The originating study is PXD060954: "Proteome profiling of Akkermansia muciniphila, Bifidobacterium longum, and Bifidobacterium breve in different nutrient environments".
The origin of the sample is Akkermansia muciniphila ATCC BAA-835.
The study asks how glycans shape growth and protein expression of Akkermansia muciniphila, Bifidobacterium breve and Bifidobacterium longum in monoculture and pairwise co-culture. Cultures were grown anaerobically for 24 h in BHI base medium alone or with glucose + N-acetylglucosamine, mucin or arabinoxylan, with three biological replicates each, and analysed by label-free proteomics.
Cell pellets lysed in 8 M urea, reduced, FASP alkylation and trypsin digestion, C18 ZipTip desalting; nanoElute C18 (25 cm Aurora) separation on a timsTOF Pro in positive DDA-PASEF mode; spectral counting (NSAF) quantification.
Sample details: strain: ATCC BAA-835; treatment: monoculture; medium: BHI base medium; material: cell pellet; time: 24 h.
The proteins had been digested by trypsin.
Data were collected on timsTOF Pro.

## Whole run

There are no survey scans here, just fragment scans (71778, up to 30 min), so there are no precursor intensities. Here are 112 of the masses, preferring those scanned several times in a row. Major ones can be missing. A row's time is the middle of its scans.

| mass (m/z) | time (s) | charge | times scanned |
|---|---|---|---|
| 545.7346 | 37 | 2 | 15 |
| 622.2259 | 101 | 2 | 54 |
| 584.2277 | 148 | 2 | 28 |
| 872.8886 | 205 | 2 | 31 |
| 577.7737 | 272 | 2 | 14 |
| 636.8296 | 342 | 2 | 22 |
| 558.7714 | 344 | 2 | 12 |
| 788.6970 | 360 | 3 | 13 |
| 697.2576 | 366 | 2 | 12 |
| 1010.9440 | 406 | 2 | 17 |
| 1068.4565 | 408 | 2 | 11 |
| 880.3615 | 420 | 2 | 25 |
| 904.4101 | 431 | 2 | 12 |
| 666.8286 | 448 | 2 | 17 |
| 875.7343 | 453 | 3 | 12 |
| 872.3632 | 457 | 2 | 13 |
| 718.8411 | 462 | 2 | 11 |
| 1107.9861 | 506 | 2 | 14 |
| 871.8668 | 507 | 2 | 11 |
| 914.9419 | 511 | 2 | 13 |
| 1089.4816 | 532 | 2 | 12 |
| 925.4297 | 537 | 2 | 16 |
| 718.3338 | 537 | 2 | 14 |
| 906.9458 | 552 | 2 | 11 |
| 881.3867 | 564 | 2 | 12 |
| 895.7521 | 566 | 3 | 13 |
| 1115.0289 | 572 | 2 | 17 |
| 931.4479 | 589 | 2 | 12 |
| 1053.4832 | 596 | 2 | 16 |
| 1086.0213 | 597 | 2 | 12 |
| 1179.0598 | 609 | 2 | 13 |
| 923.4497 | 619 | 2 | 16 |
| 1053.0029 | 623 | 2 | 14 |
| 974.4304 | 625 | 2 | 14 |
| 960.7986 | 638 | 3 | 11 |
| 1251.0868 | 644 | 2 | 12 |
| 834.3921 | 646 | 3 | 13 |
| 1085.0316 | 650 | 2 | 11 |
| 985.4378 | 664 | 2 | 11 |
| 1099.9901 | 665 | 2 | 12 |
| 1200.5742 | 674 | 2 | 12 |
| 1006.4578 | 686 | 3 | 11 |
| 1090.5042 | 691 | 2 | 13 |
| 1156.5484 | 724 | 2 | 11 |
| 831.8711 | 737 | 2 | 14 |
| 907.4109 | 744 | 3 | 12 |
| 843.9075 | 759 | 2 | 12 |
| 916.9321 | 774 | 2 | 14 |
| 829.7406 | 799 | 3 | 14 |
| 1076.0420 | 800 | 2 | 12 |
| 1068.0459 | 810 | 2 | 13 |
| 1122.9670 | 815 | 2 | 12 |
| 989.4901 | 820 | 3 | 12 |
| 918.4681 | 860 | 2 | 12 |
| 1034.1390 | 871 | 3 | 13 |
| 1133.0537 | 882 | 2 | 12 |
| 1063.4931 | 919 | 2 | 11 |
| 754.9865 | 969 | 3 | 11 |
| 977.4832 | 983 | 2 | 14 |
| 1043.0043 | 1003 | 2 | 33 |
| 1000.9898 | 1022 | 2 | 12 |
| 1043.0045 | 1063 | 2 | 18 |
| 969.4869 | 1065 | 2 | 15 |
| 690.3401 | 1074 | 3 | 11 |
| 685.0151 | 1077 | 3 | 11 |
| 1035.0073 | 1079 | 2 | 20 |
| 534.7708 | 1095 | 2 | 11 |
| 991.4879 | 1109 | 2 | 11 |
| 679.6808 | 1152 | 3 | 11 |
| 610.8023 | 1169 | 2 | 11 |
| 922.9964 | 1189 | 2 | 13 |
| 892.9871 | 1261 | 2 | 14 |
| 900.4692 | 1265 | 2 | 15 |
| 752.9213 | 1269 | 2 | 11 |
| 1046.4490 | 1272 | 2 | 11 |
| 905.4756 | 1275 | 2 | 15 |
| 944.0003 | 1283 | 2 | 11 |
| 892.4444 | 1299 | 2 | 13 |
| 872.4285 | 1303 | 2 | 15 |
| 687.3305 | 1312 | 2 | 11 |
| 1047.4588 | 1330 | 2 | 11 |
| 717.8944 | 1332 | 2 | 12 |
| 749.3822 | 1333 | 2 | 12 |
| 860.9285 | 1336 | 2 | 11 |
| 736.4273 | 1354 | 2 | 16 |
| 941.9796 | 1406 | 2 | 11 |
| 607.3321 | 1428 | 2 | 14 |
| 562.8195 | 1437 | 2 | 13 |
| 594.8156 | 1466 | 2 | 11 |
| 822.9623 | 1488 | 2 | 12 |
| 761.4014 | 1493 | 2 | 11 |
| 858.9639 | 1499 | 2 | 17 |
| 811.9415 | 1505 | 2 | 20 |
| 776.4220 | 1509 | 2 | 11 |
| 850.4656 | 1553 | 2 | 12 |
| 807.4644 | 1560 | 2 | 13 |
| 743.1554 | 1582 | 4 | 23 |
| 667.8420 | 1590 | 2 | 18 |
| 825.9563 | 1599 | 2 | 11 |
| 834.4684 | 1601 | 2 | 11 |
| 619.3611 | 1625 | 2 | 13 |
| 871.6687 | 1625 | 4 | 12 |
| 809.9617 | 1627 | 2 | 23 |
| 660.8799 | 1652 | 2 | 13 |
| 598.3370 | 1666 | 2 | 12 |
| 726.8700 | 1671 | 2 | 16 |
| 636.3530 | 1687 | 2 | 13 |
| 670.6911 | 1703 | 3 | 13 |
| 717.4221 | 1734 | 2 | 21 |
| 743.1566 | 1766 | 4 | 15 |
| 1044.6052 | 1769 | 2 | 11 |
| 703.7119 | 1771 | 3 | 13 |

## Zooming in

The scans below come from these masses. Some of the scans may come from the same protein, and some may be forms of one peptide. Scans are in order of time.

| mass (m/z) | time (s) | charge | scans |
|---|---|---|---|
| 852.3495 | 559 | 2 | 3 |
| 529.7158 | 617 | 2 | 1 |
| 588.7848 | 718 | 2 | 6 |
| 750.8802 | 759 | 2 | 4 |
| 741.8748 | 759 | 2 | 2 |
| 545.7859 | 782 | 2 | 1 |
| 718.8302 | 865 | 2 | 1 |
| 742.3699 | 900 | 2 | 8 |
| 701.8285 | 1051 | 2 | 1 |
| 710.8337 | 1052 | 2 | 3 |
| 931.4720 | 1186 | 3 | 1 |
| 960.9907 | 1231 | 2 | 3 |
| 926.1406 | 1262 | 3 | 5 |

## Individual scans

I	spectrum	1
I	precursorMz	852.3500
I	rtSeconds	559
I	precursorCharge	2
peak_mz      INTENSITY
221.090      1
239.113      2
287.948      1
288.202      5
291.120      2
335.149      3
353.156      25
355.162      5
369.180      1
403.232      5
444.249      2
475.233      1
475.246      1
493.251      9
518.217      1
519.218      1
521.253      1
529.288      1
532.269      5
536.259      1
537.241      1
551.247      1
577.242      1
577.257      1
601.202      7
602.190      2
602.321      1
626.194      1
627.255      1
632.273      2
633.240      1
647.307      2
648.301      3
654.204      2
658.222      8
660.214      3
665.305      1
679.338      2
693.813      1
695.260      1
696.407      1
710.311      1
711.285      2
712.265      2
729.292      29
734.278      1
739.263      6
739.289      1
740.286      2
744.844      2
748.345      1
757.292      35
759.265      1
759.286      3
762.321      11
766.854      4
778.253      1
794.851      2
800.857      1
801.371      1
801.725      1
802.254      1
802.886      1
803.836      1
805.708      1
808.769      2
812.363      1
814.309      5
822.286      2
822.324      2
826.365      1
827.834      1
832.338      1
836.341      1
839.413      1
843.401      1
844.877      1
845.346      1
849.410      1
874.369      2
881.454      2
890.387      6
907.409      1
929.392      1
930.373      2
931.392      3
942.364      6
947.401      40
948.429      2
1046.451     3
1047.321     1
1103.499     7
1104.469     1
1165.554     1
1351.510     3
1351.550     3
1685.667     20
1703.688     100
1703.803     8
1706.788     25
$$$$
Marked peaks:
ion	m/z
b2	239.113
y2	288.202
b3-H2O	335.149
b3	353.156
y3	403.232
y4	532.269
b5	601.202
y5	647.307
b6	658.222
a7	729.292
b7-H2O	739.289
b7	757.292
y6	762.321
b8	814.309
y7	890.387
y8-H2O	929.392
y8-NH3	930.373
b9	942.364
y8	947.401
y10	1103.499
y12	1351.550
parent	1703.688
Suggested sequence: HTNPC[Trioxidation]GVGQDDEDLR
Confidence in the match: 90%
Not ruled out: none

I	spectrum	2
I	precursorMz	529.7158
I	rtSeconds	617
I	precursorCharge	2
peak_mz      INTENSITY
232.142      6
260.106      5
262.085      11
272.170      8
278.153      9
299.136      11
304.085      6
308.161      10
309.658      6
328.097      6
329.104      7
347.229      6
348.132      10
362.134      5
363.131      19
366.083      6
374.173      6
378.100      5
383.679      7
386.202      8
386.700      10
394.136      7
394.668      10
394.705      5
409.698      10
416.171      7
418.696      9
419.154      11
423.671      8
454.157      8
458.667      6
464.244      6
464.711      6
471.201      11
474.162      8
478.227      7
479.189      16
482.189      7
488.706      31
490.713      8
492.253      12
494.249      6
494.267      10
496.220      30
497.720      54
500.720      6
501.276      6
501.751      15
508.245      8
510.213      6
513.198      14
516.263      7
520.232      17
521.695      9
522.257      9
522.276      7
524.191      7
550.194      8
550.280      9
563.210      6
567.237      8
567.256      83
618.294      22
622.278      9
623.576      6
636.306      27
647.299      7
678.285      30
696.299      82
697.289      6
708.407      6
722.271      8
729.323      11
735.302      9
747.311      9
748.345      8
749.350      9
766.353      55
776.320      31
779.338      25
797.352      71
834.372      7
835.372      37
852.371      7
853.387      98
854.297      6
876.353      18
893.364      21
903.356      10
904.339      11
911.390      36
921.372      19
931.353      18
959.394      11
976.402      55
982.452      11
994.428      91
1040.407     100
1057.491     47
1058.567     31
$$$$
Marked peaks:
ion	m/z
b2	262.085
y2	278.153
b3-CH4SO	299.136
b3	363.131
int. EAW[Dioxidation]	419.154
b4-H2O	474.162
y3-NH3	479.189
y3	496.220
parent-CH4SO++	497.720
int. EAW[Dioxidation]M	550.194
b5	563.210
y4	567.256
y5-H2O	678.285
y5	696.299
y6-H2O	779.338
y6	797.352
y7	911.390
Suggested sequence: M[Oxidation]NTEAW[Dioxidation]MK
Confidence in the match: 90%
Not ruled out: none

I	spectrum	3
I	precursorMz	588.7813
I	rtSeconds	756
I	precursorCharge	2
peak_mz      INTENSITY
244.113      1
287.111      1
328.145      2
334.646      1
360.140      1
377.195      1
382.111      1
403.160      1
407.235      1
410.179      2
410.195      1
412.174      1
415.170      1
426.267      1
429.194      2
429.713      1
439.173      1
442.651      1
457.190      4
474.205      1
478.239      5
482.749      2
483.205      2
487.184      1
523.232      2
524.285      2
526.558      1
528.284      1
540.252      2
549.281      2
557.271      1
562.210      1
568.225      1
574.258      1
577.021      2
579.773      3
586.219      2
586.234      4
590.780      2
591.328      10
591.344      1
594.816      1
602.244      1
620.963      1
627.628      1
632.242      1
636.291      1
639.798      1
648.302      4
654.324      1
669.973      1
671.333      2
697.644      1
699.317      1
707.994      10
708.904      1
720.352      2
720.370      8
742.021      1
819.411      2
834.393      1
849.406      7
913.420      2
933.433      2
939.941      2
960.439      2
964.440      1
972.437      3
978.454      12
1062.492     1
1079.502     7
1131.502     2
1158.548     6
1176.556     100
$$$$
Marked peaks:
ion	m/z
b3	328.145
int. TEE	360.140
y3	377.195
a4	429.194
b4	457.190
y4	478.239
y9++	540.252
b5-H2O	568.225
parent-H2O++	579.773
b5	586.234
y5	591.328
b6	699.317
y6	720.370
y7	849.406
y8-H2O	960.439
y8	978.454
y9	1079.502
parent	1176.556
Suggested sequence: PTEEELTAMR
Confidence in the match: 99%
Not ruled out: none

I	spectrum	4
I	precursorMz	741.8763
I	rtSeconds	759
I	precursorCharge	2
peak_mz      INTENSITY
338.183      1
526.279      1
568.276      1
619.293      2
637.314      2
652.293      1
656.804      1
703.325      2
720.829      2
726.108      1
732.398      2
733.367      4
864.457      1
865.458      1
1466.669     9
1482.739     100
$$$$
Marked peaks: nothing assigned
Suggested sequence: none found

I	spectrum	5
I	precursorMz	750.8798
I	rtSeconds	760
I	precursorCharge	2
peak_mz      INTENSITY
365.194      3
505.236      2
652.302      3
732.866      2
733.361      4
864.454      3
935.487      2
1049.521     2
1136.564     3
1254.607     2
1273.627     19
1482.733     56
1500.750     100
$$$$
Marked peaks:
ion	m/z
b3	365.194
y5	505.236
y6	652.302
b7-NH3	733.361
y8	864.454
y9	935.487
y10	1049.521
y11	1136.564
y12	1273.627
parent	1500.750
Suggested sequence: QVHSNAIVFGGTDR
Confidence in the match: 99%
Not ruled out: none

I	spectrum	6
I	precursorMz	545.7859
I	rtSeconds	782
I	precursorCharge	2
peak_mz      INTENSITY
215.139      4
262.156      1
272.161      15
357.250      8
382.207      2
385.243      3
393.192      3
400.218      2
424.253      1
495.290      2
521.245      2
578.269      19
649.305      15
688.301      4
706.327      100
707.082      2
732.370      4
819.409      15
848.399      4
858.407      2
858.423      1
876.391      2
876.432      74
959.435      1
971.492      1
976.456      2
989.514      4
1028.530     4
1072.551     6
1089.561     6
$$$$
Marked peaks:
ion	m/z
b2	215.139
b3	272.161
a4	357.250
b4	385.243
y3	393.192
b5-H2O	424.253
b6-H2O	495.290
y4	521.245
y5	578.269
y6	649.305
y7	706.327
y8	819.409
y9-H2O	858.423
y9	876.432
y10	989.514
Suggested sequence: TLGIGAGQMSR
Confidence in the match: 99%
Not ruled out: none

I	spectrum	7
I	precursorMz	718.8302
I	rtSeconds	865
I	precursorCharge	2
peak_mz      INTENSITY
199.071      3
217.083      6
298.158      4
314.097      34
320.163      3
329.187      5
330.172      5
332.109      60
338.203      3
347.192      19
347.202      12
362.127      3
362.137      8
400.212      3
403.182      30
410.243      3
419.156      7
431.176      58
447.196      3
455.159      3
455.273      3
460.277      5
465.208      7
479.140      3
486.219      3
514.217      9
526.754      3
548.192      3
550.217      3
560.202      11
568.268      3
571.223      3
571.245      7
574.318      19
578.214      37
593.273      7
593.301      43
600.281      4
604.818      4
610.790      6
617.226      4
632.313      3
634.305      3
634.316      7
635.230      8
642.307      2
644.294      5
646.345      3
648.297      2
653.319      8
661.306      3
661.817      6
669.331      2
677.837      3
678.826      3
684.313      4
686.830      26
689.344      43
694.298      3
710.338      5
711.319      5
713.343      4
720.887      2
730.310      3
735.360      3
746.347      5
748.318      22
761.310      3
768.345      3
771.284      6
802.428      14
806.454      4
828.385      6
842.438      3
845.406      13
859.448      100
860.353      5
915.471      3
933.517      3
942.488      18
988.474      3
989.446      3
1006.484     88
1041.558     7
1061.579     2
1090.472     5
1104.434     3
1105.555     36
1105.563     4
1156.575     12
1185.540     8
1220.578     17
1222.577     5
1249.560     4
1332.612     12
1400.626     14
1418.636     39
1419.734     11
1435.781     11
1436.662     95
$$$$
Marked peaks:
ion	m/z
b2-H2O	199.071
b2	217.083
b3-H2O	314.097
y3-H2O	329.187
b3	332.109
y3	347.192
int. DVM[Oxidation]	362.137
a4	403.182
int. DVM[Oxidation]G	419.156
b4	431.176
y4	460.277
b5-CH4SO	514.217
a5	550.217
b5-H2O	560.202
y5	574.318
b5	578.214
y11++	610.790
b6-H2O	617.226
b6	635.230
y12++	661.306
parent-CH4SO++	686.830
y6	689.344
b7-H2O	730.310
b7	748.318
y7	802.428
y8	859.448
y9-CH4SO	942.488
y9-H2O	988.474
y9-NH3	989.446
y9	1006.484
y10-CH4SO	1041.558
b10	1090.472
y10	1105.555
y11-CH4SO	1156.575
y11	1220.578
parent	1436.662
Suggested sequence: DTDVM[Oxidation]GLDNLEAK
Confidence in the match: 99%
Not ruled out: none

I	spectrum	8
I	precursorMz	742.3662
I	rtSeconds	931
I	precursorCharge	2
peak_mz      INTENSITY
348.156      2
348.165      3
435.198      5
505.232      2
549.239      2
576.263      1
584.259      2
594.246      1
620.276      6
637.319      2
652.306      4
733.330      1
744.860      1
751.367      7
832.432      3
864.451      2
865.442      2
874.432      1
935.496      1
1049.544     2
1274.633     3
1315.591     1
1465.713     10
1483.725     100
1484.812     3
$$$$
Against scan 5, the neutral mass is about 17.03 Da lighter. Recurring here: scan 5's y5, y6, y8, y9 and y10. Shifted by that mass: scan 5's b3 to 348.165.
Marked peaks:
ion	m/z
b3	348.165
b4	435.198
y5	505.232
b5	549.239
b6	620.276
y12++	637.319
y6	652.306
y7	751.367
b8	832.432
y8	864.451
y9	935.496
y10	1049.544
parent	1483.725
Suggested sequence: [Gln->pyro-Glu]-QVHSNAIVFGGTDR
Confidence in the match: 99%
Not ruled out: none

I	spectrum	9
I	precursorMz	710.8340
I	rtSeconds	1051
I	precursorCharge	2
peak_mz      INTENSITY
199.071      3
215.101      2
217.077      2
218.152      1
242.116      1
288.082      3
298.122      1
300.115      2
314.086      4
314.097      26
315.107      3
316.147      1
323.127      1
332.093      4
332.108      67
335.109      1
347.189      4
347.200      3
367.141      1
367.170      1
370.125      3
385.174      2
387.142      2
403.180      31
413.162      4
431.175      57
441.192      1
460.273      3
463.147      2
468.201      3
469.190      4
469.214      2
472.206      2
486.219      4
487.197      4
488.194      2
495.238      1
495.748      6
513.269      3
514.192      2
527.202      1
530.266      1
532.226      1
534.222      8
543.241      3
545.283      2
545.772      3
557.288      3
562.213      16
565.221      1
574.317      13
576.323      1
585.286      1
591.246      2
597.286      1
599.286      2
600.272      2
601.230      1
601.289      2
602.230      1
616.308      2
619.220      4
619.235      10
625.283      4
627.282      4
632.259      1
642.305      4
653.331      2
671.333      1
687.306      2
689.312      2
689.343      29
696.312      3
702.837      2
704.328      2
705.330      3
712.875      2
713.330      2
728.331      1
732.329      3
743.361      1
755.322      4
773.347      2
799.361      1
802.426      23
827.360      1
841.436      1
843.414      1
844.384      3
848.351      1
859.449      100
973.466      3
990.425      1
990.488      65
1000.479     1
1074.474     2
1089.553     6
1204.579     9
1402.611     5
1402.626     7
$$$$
Against scan 7, this peptide measures about 15.99 Da lighter. Recurring here: that scan's b3, b4, y3, y4, y5, y6, y7 and y8. Shifted by that mass: scan 7's b5 to 562.213, b6 to 619.235, b7 to 732.329, b10 to 1074.474, y9 to 990.488.
Marked peaks:
ion	m/z
b2-H2O	199.071
int. DV	215.101
y2	218.152
b3-H2O	314.097
int. TDV	316.147
b3	332.108
y3	347.189
a4	403.180
b4-H2O	413.162
b4	431.175
y4	460.273
y9++	495.748
a5	534.222
y10++	545.283
y5-NH3	557.288
b5	562.213
y5	574.317
a6	591.246
b6-H2O	601.230
b6	619.235
y6-H2O	671.333
y6	689.343
a7	704.328
b7	732.329
y7	802.426
y8-H2O	841.436
y8	859.449
y9-NH3	973.466
y9	990.488
b10	1074.474
y10	1089.553
y11	1204.579
Suggested sequence: DTDVMGLDNLEAK
Confidence in the match: 99%
Not ruled out: none

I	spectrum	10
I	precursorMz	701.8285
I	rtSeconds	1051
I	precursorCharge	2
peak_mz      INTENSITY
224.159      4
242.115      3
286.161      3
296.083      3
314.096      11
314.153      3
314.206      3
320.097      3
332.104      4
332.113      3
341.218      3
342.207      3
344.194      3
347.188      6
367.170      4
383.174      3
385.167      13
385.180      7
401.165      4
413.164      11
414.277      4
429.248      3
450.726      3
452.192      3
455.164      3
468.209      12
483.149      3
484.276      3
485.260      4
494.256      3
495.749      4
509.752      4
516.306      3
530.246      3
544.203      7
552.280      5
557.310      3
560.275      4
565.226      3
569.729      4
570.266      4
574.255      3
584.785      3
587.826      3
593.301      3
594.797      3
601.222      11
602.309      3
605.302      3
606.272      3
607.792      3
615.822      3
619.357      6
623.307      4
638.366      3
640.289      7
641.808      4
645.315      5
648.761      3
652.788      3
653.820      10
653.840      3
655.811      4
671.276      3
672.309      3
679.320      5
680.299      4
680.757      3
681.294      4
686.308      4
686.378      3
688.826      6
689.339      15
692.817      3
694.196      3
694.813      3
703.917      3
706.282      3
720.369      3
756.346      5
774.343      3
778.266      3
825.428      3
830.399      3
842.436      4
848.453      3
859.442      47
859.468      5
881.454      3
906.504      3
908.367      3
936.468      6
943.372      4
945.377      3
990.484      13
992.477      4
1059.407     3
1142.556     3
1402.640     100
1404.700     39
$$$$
Marked peaks:
ion	m/z
b3-H2O	296.083
b3	314.096
y3	347.188
a4	385.167
b4	413.164
y9++	495.749
b5	544.203
b6	601.222
y6-NH3	672.309
y6	689.339
parent-H2O++	692.817
y8	859.442
b9	943.372
y9	990.484
parent	1402.640
Suggested sequence: DT[Dehydrated]DVMGLDNLEAK
Confidence in the match: 40%
Not ruled out: D[Dehydrated]TDVMGLDNLEAK [25%]; DTD[Dehydrated]VMGLDNLEAK [25%]
The peaks do not settle the modification site.

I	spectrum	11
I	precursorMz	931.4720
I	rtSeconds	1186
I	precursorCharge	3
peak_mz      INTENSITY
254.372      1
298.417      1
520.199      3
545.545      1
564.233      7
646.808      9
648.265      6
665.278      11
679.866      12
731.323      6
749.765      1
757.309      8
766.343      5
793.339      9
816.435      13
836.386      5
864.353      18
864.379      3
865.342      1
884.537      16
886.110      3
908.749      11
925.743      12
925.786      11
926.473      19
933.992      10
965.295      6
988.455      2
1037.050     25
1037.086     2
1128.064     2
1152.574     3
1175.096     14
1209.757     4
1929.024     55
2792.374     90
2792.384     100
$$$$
Marked peaks:
ion	m/z
b5	564.233
b6	665.278
y12++	679.866
b7	793.339
a8	836.386
b8	864.379
parent-NH3+++	925.786
y18	1929.024
Suggested sequence: AFETDTQAPFGGVIVVNRPM[Oxidation]TEGLAR
Confidence in the match: 60%
Not ruled out: anything else [40%]

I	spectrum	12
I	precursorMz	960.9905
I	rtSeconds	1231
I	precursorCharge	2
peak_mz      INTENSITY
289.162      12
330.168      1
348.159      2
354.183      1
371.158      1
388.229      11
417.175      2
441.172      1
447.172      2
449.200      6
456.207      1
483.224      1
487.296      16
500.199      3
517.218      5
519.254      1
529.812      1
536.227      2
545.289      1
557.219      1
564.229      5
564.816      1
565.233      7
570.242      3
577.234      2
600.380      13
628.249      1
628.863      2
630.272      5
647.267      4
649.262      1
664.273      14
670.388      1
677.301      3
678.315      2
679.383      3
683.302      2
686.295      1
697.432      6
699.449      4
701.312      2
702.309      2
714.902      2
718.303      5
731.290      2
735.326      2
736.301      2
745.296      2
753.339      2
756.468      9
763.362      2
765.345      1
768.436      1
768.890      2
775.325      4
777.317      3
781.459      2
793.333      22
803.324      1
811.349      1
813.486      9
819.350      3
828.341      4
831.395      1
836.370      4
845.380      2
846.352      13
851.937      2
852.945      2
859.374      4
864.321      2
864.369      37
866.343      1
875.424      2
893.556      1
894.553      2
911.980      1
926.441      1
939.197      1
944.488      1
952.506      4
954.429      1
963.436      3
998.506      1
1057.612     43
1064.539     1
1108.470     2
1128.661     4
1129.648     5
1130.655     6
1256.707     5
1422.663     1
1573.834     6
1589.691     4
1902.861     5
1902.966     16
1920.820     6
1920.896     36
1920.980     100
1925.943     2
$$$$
Marked peaks:
ion	m/z
y2	289.162
b3	348.159
y3	388.229
int. ETDT	447.172
b4	449.200
y4	487.296
b5	564.229
y5	600.380
y12++	628.863
b6-H2O	647.267
y13++	679.383
y6	699.449
y7	756.468
b7-H2O	775.325
b7	793.333
y8	813.486
a8	836.370
b8-H2O	846.352
y16++	851.937
b8	864.369
y10	1057.612
y11	1128.661
y12	1256.707
y15	1573.834
parent	1920.980
Suggested sequence: AFETDTQAPFGGVIVVNR
Confidence in the match: 99%
Not ruled out: none

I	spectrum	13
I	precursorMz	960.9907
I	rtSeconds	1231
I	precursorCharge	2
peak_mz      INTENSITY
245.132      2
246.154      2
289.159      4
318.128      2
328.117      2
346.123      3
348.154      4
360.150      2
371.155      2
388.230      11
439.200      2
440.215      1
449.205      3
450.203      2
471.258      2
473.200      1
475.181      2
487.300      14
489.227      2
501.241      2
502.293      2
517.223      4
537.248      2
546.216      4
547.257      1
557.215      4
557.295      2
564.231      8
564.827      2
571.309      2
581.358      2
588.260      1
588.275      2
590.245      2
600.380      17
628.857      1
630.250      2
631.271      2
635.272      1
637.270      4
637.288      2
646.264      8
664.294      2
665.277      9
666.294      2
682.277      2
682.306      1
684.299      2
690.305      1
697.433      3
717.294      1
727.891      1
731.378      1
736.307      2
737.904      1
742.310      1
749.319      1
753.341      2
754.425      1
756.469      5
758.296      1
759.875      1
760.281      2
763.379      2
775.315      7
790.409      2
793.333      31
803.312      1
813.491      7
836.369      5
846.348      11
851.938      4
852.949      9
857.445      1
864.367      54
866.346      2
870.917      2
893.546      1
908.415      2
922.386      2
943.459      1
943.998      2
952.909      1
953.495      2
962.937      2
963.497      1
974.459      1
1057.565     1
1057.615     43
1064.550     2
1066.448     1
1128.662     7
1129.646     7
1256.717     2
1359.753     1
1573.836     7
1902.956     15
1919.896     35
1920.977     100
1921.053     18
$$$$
Same precursor as scan 12 and at about the same time. The peaks in common include that scan's y7, y8, y10, y11, y12, y12++, y15 and y16++.
Marked peaks:
ion	m/z
y2	289.159
int. TDT	318.128
int. ETD	346.123
b3	348.154
y3	388.230
b4	449.205
y4	487.300
b5-H2O	546.216
b5	564.231
y11++	564.827
y5	600.380
y12++	628.857
b6	665.277
y14-H2O++	727.891
y7	756.469
b7-H2O	775.315
b7	793.333
y8	813.491
y16++	851.938
b8	864.367
y10	1057.615
y11	1128.662
y12	1256.717
y15	1573.836
parent	1920.977
Suggested sequence: AFETDTQAPFGGVIVVNR
Confidence in the match: 99%
Not ruled out: none

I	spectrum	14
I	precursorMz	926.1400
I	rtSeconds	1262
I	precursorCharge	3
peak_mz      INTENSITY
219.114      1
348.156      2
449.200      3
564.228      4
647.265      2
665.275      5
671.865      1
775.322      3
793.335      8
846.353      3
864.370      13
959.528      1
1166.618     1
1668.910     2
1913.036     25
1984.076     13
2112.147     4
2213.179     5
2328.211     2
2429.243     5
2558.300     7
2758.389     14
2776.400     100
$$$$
Compared with scan 13, the neutral mass is about 855.43 Da heavier. Recurring here: scan 13's b3, b4, b5, b6, b7 and b8. Shifted by that mass: that scan's y8 to 1668.910 (y16 here), y10 to 1913.036 (y18 here), y11 to 1984.076 (y19 here), y12 to 2112.147 (y20 here), y15 to 2429.243 (y23 here).
Marked peaks:
ion	m/z
b2	219.114
b3	348.156
b4	449.200
b5	564.228
b6-H2O	647.265
b6	665.275
y12++	671.865
b7-H2O	775.322
b7	793.335
b8-H2O	846.353
b8	864.370
y16	1668.910
y18	1913.036
y19	1984.076
y20	2112.147
y21	2213.179
y22	2328.211
y23	2429.243
y24	2558.300
parent	2776.400
Suggested sequence: AFETDTQAPFGGVIVVNRPMTEGLAR
Confidence in the match: 90%
Not ruled out: none

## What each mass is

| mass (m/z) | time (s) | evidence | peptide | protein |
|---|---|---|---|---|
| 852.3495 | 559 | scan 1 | HTNPC[Trioxidation]GVGQDDEDLR | purH |
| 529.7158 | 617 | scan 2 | M[Oxidation]NTEAW[Dioxidation]MK | purH |
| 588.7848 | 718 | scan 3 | PTEEELTAMR | purH |
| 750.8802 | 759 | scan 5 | QVHSNAIVFGGTDR | purH |
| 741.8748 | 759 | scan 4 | unlabelled | - |
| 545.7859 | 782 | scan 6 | TLGIGAGQMSR | purH |
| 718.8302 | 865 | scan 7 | DTDVM[Oxidation]GLDNLEAK | purH |
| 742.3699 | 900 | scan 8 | [Gln->pyro-Glu]-QVHSNAIVFGGTDR | purH |
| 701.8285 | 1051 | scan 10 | DT[Dehydrated]DVMGLDNLEAK (site uncertain) | purH |
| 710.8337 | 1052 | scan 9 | DTDVMGLDNLEAK | purH |
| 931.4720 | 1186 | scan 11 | AFETDTQAPFGGVIVVNRPM[Oxidation]TEGLAR (uncertain) | purH, if the peptide is right |
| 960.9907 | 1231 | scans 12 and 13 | AFETDTQAPFGGVIVVNR | purH |
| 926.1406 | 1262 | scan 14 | AFETDTQAPFGGVIVVNRPMTEGLAR | purH |

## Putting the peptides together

- Scans 1, 2, 3, 5, 6, 7, 8, 9, 10, 12, 13 and 14: 8 peptides of Bifunctional purine biosynthesis protein PurH (purH, B2URE6). These scans cover residues 270-284, 290-315, 349-356, 376-388, 395-404 and 412-436 of its 515 residues. Scan 11 may belong here too.